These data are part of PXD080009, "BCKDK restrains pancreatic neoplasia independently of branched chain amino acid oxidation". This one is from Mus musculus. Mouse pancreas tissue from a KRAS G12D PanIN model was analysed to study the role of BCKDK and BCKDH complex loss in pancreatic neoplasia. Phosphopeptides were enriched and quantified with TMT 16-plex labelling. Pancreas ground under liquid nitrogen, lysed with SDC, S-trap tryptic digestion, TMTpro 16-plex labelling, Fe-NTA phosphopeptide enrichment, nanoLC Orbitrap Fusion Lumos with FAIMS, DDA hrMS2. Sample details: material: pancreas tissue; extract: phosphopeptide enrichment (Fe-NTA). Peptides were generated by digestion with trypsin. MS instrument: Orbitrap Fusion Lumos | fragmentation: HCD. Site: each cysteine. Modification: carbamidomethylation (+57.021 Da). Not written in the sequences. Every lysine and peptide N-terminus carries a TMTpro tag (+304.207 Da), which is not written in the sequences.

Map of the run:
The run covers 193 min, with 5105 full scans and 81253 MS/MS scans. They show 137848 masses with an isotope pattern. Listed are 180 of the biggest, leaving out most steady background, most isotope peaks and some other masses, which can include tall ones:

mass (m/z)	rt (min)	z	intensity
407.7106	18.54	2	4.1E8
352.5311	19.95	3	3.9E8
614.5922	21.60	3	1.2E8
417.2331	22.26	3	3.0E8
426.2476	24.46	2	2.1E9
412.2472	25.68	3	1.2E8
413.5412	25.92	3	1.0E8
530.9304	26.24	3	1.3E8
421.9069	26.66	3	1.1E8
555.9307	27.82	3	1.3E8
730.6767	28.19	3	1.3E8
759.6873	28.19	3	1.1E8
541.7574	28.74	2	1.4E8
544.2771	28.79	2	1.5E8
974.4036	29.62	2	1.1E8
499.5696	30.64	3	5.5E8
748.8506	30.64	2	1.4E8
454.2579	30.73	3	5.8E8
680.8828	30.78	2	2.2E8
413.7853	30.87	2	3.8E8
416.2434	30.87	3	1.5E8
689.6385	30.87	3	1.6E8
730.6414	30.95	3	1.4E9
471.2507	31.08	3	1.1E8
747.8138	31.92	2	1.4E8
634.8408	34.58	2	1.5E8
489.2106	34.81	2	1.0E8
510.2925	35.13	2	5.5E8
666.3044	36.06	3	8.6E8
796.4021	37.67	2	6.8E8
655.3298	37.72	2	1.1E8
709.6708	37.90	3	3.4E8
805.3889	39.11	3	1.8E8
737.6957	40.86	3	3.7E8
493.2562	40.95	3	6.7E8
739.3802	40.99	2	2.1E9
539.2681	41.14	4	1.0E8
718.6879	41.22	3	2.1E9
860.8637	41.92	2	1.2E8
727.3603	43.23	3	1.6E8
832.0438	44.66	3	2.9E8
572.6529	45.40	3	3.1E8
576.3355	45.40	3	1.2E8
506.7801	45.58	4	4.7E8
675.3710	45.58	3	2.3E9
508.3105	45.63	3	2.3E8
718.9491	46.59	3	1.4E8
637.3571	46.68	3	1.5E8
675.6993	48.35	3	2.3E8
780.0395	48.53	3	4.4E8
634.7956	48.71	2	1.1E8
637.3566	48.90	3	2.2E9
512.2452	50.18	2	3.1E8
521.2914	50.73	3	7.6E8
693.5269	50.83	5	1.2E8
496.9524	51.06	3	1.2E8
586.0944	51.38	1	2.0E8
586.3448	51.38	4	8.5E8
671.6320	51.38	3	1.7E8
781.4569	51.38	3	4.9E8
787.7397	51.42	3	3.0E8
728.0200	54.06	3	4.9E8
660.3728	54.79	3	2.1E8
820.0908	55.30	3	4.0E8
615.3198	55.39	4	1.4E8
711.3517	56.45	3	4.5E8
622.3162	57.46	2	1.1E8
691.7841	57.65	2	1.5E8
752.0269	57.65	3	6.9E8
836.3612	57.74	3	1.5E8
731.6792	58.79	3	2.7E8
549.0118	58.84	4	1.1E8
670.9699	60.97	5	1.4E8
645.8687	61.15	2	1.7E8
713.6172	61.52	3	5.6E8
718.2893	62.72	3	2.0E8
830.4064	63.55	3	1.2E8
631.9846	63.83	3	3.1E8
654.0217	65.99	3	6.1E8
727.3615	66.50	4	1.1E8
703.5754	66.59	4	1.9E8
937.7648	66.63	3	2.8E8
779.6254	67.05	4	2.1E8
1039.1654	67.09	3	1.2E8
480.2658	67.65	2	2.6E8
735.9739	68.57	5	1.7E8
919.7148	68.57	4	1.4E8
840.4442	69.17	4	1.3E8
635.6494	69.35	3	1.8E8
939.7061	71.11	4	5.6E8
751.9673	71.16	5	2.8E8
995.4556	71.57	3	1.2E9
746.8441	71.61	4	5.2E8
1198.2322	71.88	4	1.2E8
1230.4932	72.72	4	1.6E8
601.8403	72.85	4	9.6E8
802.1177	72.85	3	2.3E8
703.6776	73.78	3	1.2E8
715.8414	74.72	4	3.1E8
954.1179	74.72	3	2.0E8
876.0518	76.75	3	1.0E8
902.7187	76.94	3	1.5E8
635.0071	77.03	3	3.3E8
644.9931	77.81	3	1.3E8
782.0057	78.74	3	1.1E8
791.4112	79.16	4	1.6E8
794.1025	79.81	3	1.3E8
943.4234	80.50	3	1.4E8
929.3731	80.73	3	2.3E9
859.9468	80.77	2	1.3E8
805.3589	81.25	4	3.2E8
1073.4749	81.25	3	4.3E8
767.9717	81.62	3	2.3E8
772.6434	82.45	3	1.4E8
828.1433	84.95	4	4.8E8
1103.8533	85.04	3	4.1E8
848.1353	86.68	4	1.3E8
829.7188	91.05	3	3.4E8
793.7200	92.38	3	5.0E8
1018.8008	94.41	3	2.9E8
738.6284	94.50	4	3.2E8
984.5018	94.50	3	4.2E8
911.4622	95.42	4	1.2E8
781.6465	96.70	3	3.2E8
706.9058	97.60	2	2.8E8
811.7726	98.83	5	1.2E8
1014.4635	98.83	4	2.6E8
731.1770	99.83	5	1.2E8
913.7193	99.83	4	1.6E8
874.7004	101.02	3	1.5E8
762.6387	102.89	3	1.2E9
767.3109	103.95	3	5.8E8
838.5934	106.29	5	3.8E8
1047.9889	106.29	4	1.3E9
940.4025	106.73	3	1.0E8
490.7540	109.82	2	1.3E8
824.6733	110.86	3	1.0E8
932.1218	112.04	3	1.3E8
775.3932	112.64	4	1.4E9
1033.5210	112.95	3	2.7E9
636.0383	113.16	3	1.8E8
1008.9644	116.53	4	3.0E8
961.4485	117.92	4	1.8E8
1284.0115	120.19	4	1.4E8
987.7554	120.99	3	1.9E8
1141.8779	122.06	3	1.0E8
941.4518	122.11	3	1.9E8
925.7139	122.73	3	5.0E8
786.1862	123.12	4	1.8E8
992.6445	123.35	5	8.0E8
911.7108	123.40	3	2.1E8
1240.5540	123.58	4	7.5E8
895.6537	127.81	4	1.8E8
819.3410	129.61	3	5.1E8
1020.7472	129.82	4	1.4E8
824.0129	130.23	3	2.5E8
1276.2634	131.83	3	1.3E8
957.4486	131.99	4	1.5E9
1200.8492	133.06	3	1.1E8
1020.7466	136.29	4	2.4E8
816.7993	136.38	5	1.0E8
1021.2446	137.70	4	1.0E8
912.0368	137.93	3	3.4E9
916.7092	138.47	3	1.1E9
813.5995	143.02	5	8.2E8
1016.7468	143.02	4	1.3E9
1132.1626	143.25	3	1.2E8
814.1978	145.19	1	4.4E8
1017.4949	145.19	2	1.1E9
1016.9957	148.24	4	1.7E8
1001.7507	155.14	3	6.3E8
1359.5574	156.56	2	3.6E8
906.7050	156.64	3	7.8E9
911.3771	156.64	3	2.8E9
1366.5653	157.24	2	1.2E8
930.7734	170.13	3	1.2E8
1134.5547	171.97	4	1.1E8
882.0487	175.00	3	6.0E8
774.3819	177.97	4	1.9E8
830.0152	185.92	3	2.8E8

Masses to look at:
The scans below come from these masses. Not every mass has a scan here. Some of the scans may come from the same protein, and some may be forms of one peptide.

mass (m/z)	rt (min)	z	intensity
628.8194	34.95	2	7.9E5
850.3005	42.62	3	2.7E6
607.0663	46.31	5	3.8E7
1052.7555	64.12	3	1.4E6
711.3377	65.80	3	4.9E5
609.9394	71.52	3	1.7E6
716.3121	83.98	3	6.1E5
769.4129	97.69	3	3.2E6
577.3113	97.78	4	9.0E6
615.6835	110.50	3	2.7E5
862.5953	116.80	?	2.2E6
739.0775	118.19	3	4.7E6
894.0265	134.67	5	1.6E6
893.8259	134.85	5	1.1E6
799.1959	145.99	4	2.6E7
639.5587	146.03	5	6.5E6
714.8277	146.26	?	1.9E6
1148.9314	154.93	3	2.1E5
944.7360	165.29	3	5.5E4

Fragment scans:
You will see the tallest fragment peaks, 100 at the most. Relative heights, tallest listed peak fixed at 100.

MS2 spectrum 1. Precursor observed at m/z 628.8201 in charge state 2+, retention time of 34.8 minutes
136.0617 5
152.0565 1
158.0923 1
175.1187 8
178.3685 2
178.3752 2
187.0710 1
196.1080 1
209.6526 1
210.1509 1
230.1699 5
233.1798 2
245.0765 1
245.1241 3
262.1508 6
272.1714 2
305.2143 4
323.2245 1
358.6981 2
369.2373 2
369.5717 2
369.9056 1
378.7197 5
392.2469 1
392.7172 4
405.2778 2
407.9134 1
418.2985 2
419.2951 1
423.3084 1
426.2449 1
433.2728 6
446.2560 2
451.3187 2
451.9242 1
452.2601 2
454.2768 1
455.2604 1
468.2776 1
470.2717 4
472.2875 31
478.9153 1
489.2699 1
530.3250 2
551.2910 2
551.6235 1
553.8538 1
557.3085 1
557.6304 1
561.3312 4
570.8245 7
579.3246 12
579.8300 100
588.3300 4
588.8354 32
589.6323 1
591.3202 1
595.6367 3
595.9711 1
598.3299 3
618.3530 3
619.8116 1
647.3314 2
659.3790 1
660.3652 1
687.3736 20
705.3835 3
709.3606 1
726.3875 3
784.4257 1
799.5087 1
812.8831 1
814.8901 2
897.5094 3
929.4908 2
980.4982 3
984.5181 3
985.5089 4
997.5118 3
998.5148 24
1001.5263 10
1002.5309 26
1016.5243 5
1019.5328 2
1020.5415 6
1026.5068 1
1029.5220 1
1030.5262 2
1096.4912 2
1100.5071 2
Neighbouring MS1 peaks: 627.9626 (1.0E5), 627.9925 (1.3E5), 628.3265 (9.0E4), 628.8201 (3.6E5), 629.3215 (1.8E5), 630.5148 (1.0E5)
Match: QQGS[Phospho]PLSR (confidence 99%)
Peak identities:
ion	m/z
y1	175.1187
y2	262.1508
y4	472.2875
b1	433.2728
b2	561.3312
b3	618.3530
y1-NH3	158.0923
y2-NH3	245.1241
y4-H2O	454.2768
y4-NH3	455.2604
y6-H3PO4	598.3299
y7-H3PO4	726.3875
b4-H3PO4	687.3736
b5-H3PO4	784.4257
b6-H3PO4	897.5094
a1	405.2778
prec-H3PO4^2	579.8300
prec-H2O^2	619.8116
tag ion	305.2143

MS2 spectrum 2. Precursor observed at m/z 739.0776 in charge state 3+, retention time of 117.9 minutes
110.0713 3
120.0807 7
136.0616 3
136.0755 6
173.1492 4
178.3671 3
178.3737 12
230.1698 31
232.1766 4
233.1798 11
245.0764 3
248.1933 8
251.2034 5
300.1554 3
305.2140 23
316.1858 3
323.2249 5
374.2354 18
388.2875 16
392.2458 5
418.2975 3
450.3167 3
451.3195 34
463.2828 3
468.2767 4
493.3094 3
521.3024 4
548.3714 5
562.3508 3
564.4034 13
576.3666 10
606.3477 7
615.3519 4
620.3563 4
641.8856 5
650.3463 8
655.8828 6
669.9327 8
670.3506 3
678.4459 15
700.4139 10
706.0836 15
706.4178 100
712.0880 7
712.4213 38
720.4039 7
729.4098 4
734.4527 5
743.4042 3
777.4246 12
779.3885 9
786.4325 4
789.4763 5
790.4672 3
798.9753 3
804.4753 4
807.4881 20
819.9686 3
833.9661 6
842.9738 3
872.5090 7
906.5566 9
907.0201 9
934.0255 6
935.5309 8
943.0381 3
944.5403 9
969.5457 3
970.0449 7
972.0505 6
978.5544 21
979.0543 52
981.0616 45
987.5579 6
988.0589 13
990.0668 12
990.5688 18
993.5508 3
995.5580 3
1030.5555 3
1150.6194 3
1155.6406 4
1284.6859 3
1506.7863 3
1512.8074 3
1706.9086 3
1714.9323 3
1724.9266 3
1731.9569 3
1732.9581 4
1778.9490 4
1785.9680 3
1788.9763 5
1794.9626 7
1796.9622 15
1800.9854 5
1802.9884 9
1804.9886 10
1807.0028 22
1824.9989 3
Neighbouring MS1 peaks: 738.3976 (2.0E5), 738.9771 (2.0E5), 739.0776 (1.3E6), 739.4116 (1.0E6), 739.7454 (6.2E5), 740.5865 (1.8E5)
Match: S[Phospho]FEEKVENLK (confidence 99%)
Peak identities:
ion	m/z
y1	451.3195
y2	564.4034
y3	678.4459
y4	807.4881
y5	906.5566
y6^2	669.9327
y7^2	734.4527
y8^2	798.9753
y9^2	872.5090
y4-H2O	789.4763
y4-NH3	790.4672
b2-H3PO4	521.3024
b3-H3PO4	650.3463
b4-H3PO4	779.3885
b5-H3PO4^2	606.3477
b6-H3PO4^2	655.8828
b7-H3PO4^2	720.4039
b8-H3PO4^2	777.4246
b9-H3PO4^2	833.9661
prec-H3PO4^3	706.4178
Imm-F	120.0807
tag ion	305.2140

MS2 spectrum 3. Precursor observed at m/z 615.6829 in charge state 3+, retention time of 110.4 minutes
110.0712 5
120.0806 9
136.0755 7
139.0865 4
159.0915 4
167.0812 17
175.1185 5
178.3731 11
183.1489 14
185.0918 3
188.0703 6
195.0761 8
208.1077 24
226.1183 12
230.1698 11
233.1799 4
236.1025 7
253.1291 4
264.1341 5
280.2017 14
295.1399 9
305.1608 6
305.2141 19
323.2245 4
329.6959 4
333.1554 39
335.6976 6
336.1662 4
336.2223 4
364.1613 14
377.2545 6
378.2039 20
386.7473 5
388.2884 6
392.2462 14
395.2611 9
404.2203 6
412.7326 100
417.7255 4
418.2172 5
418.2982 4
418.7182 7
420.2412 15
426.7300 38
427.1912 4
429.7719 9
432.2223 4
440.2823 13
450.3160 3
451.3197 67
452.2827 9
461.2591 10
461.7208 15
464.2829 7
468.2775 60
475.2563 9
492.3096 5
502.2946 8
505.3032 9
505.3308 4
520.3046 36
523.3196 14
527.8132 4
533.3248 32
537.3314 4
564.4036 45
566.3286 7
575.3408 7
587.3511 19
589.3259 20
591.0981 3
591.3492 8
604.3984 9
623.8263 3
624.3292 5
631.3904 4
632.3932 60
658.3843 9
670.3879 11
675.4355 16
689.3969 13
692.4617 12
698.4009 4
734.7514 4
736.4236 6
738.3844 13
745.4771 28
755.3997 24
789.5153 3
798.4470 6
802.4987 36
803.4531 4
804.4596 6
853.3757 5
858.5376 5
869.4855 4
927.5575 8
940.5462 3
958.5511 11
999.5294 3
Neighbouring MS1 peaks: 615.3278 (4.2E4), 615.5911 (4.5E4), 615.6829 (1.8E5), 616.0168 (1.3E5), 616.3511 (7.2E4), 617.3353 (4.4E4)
Match: DLVLGSS[Phospho]PQLK (confidence 95%)
Peak identities:
ion	m/z
y1	451.3197
y2	564.4036
y3	692.4617
y4	789.5153
y4^2	395.2611
b1	420.2412
b2	533.3248
b3	632.3932
b4	745.4771
b5	802.4987
y3-NH3	675.4355
y4-NH3^2	386.7473
y5-H3PO4	858.5376
y5-H3PO4^2	429.7719
b7-H3PO4	958.5511
a1	392.2462
a2	505.3308
a3	604.3984
tag ion	305.2141

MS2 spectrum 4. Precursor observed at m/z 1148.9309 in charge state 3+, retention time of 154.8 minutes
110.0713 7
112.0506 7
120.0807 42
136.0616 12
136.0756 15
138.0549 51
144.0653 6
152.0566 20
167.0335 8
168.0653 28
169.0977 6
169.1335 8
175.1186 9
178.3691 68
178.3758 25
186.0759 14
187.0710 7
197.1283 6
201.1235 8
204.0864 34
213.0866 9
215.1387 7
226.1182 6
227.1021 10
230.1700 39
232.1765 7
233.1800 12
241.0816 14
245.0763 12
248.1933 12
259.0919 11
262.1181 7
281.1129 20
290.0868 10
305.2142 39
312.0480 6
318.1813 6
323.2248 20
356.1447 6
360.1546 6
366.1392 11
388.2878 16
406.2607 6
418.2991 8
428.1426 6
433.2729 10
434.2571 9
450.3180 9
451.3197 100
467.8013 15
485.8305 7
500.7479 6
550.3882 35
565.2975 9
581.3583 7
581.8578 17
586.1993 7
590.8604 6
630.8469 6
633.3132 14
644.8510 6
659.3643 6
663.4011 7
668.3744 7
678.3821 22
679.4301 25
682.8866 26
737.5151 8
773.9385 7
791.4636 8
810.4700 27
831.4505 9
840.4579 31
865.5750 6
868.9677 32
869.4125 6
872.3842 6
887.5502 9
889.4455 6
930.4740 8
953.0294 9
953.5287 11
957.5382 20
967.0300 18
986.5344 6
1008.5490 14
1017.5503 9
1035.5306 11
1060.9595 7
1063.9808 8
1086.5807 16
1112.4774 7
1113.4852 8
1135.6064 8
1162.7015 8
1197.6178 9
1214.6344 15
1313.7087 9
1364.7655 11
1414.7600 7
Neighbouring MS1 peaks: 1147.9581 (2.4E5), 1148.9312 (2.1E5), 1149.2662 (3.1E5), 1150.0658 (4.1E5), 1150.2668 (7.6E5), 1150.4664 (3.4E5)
Match: QKS[Phospho]LDSDLSDGPVTVQEFMEVK (confidence 99%)
Peak identities:
ion	m/z
y1	451.3197
y2	550.3882
y3	679.4301
y4	810.4700
y5	957.5382
y6	1086.5807
y7	1214.6344
y8	1313.7087
y9	1414.7600
b1	433.2729
b2	865.5750
b5^2	630.8469
b10^2	889.4455
y7-NH3	1197.6178
b3-H3PO4^2	467.8013
b5-H3PO4	1162.7015
b5-H3PO4^2	581.8578
b7-H3PO4	1364.7655
b7-H3PO4^2	682.8866
b10-H3PO4^2	840.4579
b11-H3PO4^2	868.9677
b13-H3PO4^2	967.0300
b14-H3PO4^2	1017.5503
Imm-F	120.0807
tag ion	305.2142

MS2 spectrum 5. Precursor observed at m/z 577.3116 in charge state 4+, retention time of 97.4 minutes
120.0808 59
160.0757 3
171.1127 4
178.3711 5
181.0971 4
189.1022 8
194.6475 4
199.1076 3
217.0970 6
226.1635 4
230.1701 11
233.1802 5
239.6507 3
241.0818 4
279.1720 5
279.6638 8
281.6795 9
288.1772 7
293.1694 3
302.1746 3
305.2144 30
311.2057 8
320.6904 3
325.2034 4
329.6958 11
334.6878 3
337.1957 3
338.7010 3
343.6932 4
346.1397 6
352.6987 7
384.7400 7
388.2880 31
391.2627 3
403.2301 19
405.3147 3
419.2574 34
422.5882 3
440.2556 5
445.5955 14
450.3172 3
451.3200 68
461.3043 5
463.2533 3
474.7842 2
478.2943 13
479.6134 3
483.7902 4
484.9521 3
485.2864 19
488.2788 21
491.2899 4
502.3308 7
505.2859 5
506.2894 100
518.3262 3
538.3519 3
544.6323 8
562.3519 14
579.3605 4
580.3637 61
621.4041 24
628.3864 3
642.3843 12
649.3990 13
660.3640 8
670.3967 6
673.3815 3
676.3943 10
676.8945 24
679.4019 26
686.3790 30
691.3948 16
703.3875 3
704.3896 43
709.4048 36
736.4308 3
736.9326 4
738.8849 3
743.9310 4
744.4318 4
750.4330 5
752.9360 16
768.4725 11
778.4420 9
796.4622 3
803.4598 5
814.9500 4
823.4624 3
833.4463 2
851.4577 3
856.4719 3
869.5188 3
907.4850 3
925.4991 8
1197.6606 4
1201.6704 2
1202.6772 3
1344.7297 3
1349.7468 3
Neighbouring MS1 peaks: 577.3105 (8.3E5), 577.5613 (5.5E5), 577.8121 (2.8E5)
Match: NSPTFKS[Phospho]FEEK (confidence 99%)
Peak identities:
ion	m/z
y1	451.3200
y1^2	226.1635
y2	580.3637
y3	709.4048
y4	856.4719
b1	419.2574
b2	506.2894
b4	704.3896
b5	851.4577
b6^2	642.3843
y2-H2O	562.3519
y2-H2O^2	281.6795
y3-H2O	691.3948
y5-H3PO4	925.4991
y5-H3PO4^2	463.2533
y6-H3PO4^2	679.4019
y7-H3PO4^2	752.9360
y8-H3PO4^2	803.4598
b2-H2O	488.2788
b4-H2O	686.3790
b5-H2O	833.4463
b7-H3PO4^2	676.8945
b8-H3PO4^2	750.4330
b9-H3PO4^2	814.9500
a1	391.2627
a2	478.2943
a4	676.3943
a5	823.4624
internal-PT-CO	171.1127
internal-PT-H2O	181.0971
internal-PT	199.1076
Imm-F	120.0808
tag ion	305.2144

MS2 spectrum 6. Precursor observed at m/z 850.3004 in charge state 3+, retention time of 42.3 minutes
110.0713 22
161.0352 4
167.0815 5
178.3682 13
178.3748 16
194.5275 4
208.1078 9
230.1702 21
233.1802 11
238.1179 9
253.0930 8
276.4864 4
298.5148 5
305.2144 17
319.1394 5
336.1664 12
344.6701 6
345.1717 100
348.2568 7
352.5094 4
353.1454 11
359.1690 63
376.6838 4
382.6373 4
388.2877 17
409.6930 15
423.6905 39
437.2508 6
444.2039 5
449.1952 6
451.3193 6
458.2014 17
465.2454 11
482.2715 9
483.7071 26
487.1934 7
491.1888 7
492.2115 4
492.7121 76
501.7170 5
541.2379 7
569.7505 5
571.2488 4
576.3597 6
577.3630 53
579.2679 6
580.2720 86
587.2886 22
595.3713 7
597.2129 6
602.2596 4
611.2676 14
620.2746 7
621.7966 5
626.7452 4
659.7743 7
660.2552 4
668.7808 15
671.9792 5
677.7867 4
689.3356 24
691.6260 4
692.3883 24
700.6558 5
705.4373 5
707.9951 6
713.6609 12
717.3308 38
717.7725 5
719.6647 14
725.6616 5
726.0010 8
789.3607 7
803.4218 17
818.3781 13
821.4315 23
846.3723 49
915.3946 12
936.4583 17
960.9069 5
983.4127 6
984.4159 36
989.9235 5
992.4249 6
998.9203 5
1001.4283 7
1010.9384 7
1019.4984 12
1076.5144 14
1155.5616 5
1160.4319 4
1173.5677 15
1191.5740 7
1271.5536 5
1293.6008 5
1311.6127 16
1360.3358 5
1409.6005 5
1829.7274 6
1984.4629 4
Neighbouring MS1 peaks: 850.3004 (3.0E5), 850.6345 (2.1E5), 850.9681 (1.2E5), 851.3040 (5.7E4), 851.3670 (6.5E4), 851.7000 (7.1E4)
Match: unidentified

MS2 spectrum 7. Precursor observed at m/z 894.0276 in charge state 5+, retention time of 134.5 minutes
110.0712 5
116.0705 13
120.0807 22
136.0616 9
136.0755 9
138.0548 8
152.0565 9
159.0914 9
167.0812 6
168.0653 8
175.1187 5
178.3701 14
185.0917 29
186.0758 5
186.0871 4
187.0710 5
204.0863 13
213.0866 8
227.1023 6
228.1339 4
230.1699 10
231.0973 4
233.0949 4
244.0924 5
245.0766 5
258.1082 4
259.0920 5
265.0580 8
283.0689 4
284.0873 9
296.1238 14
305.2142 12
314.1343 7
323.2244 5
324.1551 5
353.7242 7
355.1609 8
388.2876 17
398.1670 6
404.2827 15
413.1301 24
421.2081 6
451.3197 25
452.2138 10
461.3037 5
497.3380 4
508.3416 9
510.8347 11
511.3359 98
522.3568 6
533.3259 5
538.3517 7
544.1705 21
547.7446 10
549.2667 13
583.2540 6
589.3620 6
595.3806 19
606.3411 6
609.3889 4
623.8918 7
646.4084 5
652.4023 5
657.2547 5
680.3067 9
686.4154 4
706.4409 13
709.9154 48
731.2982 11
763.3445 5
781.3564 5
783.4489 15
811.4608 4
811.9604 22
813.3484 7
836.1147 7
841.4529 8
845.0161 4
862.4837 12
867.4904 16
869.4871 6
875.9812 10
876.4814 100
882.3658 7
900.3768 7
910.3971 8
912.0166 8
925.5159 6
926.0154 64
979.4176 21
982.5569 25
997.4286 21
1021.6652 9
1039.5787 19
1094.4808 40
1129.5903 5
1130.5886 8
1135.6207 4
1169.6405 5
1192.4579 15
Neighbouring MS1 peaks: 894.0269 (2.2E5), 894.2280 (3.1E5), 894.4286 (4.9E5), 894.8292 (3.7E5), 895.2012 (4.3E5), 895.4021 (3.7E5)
Match: VGGAKPAGGDFGEVLNSTANATSTMTTEPPPEQMTES[Phospho]P at M+1 (confidence 95%)
Peak identities:
ion	m/z
y1	116.0705
y2	283.0689
y10	1192.4579
b1	404.2827
b2	461.3037
b4	589.3620
b5	1021.6652
b5^2	511.3359
b7^2	595.3806
b8^2	623.8918
b9^2	652.4023
b10^2	709.9154
b11^2	783.4489
b12^2	811.9604
b13^2	876.4814
b14^2	926.0154
b15^2	982.5569
b16^2	1039.5787
y2-H3PO4	185.0917
y2-H2O	265.0580
y3-H3PO4	314.1343
y8-H3PO4	900.3768
y9-H3PO4	997.4286
y10-H3PO4	1094.4808
internal-AN	186.0871
internal-GE	187.0710
internal-TE-H2O	213.0866
internal-EP	227.1023
internal-LN	228.1339
internal-TE	231.0973
internal-TM	233.0949
internal-EQ	258.1082
internal-EPP	324.1551
internal-PEQ	355.1609
internal-PAGGD	398.1670
internal-EPPP	421.2081
internal-PPEQ	452.2138
internal-PPPEQ	549.2667
internal-PPEQM	583.2540
internal-PPPEQM	680.3067
Imm-F	120.0807
tag ion	305.2142

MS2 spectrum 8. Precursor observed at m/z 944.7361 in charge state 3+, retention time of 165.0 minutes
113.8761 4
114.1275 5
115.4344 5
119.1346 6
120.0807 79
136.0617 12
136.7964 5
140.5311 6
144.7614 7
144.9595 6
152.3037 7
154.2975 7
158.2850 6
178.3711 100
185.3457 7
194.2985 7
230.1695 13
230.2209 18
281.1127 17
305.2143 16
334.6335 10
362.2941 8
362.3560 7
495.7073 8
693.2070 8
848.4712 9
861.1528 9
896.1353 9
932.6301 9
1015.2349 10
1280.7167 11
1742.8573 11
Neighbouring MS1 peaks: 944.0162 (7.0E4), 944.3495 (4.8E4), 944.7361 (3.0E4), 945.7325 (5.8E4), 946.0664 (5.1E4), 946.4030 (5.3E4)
Match: unknown

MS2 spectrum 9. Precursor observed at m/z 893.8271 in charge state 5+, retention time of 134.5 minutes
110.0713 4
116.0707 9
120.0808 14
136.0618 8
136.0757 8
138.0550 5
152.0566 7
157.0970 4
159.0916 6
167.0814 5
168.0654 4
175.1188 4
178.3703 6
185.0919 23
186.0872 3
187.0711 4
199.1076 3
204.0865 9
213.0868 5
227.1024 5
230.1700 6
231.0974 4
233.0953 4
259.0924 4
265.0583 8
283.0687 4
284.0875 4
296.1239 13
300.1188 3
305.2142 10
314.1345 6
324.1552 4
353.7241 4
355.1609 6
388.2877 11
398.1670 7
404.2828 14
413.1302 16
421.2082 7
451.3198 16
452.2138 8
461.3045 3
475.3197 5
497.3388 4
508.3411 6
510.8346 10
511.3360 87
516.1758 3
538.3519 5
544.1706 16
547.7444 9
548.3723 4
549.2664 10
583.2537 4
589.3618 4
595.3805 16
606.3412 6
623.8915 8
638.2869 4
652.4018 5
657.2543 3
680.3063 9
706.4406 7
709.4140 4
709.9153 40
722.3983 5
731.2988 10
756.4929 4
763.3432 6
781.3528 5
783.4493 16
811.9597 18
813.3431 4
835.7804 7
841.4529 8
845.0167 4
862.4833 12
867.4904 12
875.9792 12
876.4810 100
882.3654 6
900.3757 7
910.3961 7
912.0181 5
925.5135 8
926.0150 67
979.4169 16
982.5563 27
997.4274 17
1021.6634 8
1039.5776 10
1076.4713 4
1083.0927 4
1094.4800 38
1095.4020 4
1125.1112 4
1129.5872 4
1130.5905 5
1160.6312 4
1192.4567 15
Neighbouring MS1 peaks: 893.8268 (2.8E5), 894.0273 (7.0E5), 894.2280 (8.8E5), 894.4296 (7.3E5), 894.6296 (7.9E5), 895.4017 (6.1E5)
Match: VGGAKPAGGDFGEVLNSTANATSTMTTEPPPEQMTES[Phospho]P (confidence 98%)
Peak identities:
ion	m/z
y1	116.0707
y2	283.0687
y9	1095.4020
y10	1192.4567
b1	404.2828
b2	461.3045
b4	589.3618
b5	1021.6634
b5^2	511.3360
b7^2	595.3805
b8^2	623.8915
b9^2	652.4018
b10^2	709.9153
b11^2	783.4493
b12^2	811.9597
b13^2	876.4810
b14^2	926.0150
b15^2	982.5563
b16^2	1039.5776
b17^2	1083.0927
y2-H3PO4	185.0919
y2-H2O	265.0583
y3-H3PO4	314.1345
y8-H3PO4	900.3757
y9-H3PO4	997.4274
y10-H3PO4	1094.4800
b18-NH3^2	1125.1112
b19-NH3^2	1160.6312
internal-AN	186.0872
internal-GE	187.0711
internal-EP-CO	199.1076
internal-TE-H2O	213.0868
internal-EP	227.1024
internal-TE	231.0974
internal-TM	233.0953
internal-EPP	324.1552
internal-PEQ	355.1609
internal-PAGGD	398.1670
internal-EPPP	421.2082
internal-PPEQ	452.2138
internal-PPPEQ	549.2664
internal-PPEQM	583.2537
internal-PPPEQM	680.3063
Imm-F	120.0808
tag ion	305.2142

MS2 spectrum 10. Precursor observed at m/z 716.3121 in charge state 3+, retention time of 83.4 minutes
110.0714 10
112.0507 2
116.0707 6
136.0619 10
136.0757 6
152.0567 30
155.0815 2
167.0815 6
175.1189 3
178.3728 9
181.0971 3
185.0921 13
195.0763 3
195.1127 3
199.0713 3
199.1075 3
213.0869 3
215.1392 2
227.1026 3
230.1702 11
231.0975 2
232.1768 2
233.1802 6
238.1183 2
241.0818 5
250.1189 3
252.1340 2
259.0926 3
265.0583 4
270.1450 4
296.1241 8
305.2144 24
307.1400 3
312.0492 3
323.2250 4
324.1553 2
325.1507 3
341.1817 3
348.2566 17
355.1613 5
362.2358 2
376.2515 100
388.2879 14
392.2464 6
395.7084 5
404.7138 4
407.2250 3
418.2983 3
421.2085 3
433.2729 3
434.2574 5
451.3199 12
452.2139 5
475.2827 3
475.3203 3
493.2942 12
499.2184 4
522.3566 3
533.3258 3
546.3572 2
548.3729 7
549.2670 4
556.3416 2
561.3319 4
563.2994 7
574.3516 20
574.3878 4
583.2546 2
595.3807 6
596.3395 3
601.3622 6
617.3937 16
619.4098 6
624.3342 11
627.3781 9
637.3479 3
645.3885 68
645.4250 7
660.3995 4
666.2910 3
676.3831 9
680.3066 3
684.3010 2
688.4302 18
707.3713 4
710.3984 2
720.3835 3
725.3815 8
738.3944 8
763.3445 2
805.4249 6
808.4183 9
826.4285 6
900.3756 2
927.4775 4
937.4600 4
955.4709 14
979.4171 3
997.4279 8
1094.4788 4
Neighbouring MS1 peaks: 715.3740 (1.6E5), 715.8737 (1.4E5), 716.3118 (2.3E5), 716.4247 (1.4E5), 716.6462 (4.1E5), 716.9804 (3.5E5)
Match: STMTTEPPPEQMTES[Phospho]P (confidence 98%)
Peak identities:
ion	m/z
y1	116.0707
b1	392.2464
b2	493.2942
b3	624.3342
b4	725.3815
b5	826.4285
b6	955.4709
y2-H3PO4	185.0921
y2-H2O	265.0583
y8-H3PO4	900.3756
y9-H3PO4	997.4279
y10-H3PO4	1094.4788
b2-H2O	475.2827
b4-H2O	707.3713
b5-H2O	808.4183
b6-H2O	937.4600
a3	596.3395
a6	927.4775
tag ion	305.2144

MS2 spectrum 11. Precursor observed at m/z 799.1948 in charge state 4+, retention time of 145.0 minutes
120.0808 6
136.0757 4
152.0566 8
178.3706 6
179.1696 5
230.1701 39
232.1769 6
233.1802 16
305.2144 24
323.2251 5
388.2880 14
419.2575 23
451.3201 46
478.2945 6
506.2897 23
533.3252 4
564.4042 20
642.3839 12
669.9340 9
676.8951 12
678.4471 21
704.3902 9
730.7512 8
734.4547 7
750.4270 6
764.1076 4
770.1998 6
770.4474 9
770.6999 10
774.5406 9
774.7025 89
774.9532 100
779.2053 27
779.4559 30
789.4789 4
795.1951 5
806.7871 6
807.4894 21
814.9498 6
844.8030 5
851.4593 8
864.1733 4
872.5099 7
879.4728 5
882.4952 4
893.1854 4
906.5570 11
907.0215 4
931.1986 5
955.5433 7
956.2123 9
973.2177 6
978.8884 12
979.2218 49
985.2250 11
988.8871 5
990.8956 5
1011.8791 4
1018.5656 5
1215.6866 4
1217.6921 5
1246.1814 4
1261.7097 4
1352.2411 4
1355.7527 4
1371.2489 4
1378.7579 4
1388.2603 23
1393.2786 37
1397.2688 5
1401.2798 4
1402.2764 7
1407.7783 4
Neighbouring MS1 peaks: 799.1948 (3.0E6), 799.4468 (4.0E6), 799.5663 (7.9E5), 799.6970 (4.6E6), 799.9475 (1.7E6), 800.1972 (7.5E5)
Compared with scan 5, this peptide measures about 887.53 Da heavier. Recurring here: that scan's b1, b2, b4, b5, b6^2 and y1. Moved by the same mass, divided by the ion's charge: scan 5's y1^2 to 669.9340 (y6^2 here).
Match: NSPTFKS[Phospho]FEEKVENLK (confidence 99%)
Peak identities:
ion	m/z
y1	451.3201
y2	564.4042
y3	678.4471
y4	807.4894
y5	906.5570
y6^2	669.9340
y7^2	734.4547
y9^2	872.5099
y15^2	1388.2603
b1	419.2575
b2	506.2897
b4	704.3902
b5	851.4593
b6^2	642.3839
y4-H2O	789.4789
y10-H3PO4^2	907.0215
b7-H3PO4^2	676.8951
b8-H3PO4^2	750.4270
b9-H3PO4^2	814.9498
b10-H3PO4^2	879.4728
a2	478.2945
prec-H3PO4^4	774.7025
Imm-F	120.0808
tag ion	305.2144
prec-H3PO4^4 isotope	774.9532

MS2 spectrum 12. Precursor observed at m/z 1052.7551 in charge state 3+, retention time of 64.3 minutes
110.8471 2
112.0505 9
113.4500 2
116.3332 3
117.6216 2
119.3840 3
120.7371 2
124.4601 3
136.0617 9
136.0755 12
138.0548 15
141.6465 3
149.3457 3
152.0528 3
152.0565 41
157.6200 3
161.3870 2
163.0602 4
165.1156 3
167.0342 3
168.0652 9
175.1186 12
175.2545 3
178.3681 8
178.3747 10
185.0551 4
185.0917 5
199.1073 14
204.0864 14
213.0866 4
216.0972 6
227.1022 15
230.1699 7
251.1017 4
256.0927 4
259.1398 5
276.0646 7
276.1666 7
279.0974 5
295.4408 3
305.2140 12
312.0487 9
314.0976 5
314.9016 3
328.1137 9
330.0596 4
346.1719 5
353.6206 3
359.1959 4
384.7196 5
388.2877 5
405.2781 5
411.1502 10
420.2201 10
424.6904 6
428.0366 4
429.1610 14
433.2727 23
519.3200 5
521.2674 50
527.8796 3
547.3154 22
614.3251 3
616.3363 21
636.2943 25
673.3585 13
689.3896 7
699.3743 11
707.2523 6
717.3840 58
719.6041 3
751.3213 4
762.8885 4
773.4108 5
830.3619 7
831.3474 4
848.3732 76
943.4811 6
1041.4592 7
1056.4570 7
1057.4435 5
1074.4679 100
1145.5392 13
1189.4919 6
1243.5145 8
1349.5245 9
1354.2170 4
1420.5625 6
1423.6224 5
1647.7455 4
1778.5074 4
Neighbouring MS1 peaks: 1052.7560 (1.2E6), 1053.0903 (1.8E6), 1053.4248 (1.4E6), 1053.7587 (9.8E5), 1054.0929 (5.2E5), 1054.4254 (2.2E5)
Match: QNS[Phospho]TPESDYDNTACDPEPDDTGSTR (confidence 70%) or QNST[Phospho]PESDYDNTACDPEPDDTGSTR (confidence 30%)
The site of the modification is ambiguous.
Peak identities for the leading candidate:
ion	m/z
y1	175.1186
y2	276.1666
y4	420.2201
y5	521.2674
y6	636.2943
y7	751.3213
y8	848.3732
y8^2	424.6904
y10	1074.4679
y11	1189.4919
y12	1349.5245
y13	1420.5625
b1	433.2727
b2	547.3154
b6	1041.4592
b8	1243.5145
y2-NH3	259.1398
y3-NH3	346.1719
y8-H2O	830.3619
y8-NH3	831.3474
y10-H2O	1056.4570
y10-NH3	1057.4435
b3-H3PO4	616.3363
b4-H3PO4	717.3840
b6-H3PO4	943.4811
b8-H3PO4	1145.5392
b10-H3PO4	1423.6224
a1	405.2781
a2	519.3200
internal-DP-CO	185.0917
internal-TP	199.1073
internal-DP	213.0866
internal-NT	216.0972
internal-PE	227.1022
internal-DY-CO	251.1017
internal-CD	276.0646
internal-DY	279.0974
internal-PDD	328.1137
internal-PESD	429.1610
internal-PESDYD	707.2523
Imm-Y	136.0755
tag ion	305.2140

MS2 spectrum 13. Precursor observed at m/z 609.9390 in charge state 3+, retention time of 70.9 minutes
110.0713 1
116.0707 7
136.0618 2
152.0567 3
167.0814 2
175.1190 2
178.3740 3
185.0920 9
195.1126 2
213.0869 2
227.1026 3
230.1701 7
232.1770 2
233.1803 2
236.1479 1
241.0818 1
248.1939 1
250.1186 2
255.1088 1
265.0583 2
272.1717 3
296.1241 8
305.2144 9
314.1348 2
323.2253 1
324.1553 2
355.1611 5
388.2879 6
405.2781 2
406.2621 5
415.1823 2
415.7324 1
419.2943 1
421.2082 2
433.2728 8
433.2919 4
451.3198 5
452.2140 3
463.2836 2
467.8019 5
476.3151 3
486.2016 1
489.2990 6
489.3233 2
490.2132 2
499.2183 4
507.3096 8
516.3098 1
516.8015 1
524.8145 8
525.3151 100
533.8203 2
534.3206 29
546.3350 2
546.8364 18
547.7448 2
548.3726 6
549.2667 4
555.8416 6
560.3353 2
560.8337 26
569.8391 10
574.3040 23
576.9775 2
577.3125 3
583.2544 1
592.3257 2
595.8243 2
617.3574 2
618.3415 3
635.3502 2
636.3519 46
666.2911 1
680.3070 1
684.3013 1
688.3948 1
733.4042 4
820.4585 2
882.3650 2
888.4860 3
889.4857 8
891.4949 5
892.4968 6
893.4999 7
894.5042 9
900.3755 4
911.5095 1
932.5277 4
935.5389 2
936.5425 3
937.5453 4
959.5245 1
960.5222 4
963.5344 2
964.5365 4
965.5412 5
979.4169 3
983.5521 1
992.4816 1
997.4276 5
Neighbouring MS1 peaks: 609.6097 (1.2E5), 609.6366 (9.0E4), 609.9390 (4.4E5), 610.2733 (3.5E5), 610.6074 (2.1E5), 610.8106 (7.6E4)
Relative to scan 10, the neutral mass is about 319.12 Da lighter. The peaks in common include that scan's y1. Moved by the same mass: scan 10's b4 to 406.2621 (b1 here), b5 to 507.3096 (b2 here), b6 to 636.3519 (b3 here).
Match: TTEPPPEQMTES[Phospho]P (confidence 95%)
Peak identities:
ion	m/z
y1	116.0707
b1	406.2621
b2	507.3096
b3	636.3519
b4	733.4042
y2-H3PO4	185.0920
y2-H2O	265.0583
y3-H3PO4	314.1348
y4-H3PO4	415.1823
y8-H3PO4	900.3755
y9-H3PO4	997.4276
b2-H2O	489.2990
b3-H2O	618.3415
tag ion	305.2144

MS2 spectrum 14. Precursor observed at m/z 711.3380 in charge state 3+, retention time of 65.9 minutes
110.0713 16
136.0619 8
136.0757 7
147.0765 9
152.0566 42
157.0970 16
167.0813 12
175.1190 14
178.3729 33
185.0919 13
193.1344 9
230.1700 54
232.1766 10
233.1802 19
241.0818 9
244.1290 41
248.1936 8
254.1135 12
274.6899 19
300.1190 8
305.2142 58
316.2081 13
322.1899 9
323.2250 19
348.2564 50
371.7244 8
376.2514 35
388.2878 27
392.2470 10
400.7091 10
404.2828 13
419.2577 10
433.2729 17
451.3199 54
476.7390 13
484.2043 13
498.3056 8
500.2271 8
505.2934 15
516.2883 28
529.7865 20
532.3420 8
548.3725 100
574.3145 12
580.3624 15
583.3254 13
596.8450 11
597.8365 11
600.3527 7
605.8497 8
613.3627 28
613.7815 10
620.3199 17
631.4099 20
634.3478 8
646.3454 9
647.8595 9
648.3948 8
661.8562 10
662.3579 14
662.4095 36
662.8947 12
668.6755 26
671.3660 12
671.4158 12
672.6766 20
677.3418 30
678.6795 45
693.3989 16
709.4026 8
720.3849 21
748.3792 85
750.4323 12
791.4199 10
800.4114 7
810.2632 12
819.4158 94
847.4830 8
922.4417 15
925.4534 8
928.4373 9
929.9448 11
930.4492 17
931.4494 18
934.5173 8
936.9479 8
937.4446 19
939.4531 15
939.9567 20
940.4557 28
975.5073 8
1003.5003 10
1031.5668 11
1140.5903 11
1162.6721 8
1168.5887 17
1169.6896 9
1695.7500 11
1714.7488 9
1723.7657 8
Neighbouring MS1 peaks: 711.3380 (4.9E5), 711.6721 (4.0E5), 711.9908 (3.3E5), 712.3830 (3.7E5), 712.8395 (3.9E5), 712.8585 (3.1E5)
Match: no peptide assigned

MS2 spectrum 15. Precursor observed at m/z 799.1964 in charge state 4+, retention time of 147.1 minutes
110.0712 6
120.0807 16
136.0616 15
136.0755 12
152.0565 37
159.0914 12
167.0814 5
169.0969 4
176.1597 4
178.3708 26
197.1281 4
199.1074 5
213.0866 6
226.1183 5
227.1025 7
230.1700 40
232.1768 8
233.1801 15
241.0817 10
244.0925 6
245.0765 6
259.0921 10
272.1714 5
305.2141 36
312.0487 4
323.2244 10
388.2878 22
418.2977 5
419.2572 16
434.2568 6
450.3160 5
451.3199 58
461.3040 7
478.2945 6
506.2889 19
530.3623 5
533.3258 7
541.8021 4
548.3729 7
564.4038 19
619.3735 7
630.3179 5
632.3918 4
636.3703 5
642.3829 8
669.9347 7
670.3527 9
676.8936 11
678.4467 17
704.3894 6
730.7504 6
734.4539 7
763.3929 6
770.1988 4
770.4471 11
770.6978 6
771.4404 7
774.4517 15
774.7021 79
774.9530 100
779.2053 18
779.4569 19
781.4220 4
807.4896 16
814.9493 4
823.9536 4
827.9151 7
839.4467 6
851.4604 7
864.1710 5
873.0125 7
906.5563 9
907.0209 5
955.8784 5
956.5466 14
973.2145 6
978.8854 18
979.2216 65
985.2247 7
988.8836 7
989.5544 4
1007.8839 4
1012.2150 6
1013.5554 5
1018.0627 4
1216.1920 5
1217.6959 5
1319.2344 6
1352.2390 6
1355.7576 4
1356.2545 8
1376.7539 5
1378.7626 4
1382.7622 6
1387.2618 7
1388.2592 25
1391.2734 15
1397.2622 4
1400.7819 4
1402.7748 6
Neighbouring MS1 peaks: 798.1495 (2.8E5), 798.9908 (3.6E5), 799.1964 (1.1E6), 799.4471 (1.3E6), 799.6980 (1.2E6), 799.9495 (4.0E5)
The same precursor as scan 11, but 2 min later. Shared peaks include that scan's y1, y2, y3, y4, y5, y6^2, y7^2 and y15^2.
Match: NSPTFKS[Phospho]FEEKVENLK (confidence 99%)
Peak identities:
ion	m/z
y1	451.3199
y2	564.4038
y3	678.4467
y4	807.4896
y5	906.5563
y6^2	669.9347
y7^2	734.4539
y15^2	1388.2592
b1	419.2572
b2	506.2889
b4	704.3894
b5	851.4604
b6^2	642.3829
b13^3	839.4467
y10-H3PO4^2	907.0209
b7-H3PO4^2	676.8936
b9-H3PO4^2	814.9493
a2	478.2945
prec-H3PO4^4	774.7021
Imm-F	120.0807
tag ion	305.2141
prec-H3PO4^4 isotope	774.9530

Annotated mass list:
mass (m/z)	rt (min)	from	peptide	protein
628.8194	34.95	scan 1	QQGS[Phospho]PLSR	Git2
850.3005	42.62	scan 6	no label	-
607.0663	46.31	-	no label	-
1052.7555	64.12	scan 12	QNS[Phospho]TPESDYDNTACDPEPDDTGSTR (site uncertain)	Git2
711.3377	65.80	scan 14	no label	-
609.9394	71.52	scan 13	TTEPPPEQMTES[Phospho]P	Tpd52
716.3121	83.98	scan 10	STMTTEPPPEQMTES[Phospho]P	Tpd52
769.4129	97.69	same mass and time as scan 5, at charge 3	NSPTFKS[Phospho]FEEK	Tpd52
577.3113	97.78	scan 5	NSPTFKS[Phospho]FEEK	Tpd52
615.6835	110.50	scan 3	DLVLGSS[Phospho]PQLK	Sowahc
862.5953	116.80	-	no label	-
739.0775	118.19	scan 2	S[Phospho]FEEKVENLK	Tpd52
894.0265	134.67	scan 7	VGGAKPAGGDFGEVLNSTANATSTMTTEPPPEQMTES[Phospho]P at M+1	Tpd52
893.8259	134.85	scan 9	VGGAKPAGGDFGEVLNSTANATSTMTTEPPPEQMTES[Phospho]P	Tpd52
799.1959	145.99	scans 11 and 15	NSPTFKS[Phospho]FEEKVENLK	Tpd52
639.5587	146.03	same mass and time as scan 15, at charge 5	NSPTFKS[Phospho]FEEKVENLK	Tpd52
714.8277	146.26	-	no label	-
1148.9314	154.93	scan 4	QKS[Phospho]LDSDLSDGPVTVQEFMEVK	Git2
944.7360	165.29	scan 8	no label	-

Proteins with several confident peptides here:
- Scans 1, 4 and 12: 3 peptides of GIT ArfGAP 2 (Git2, E9PVA6). These scans cover residues 357-364, 413-434 and 584-608 of its 759 residues.
- Scans 2, 5, 7, 9, 10, 11, 13 and 15: 6 peptides of Tumor protein D52 (Tpd52, Q62393). These scans cover residues 169-184 and 187-224 of its 224 residues.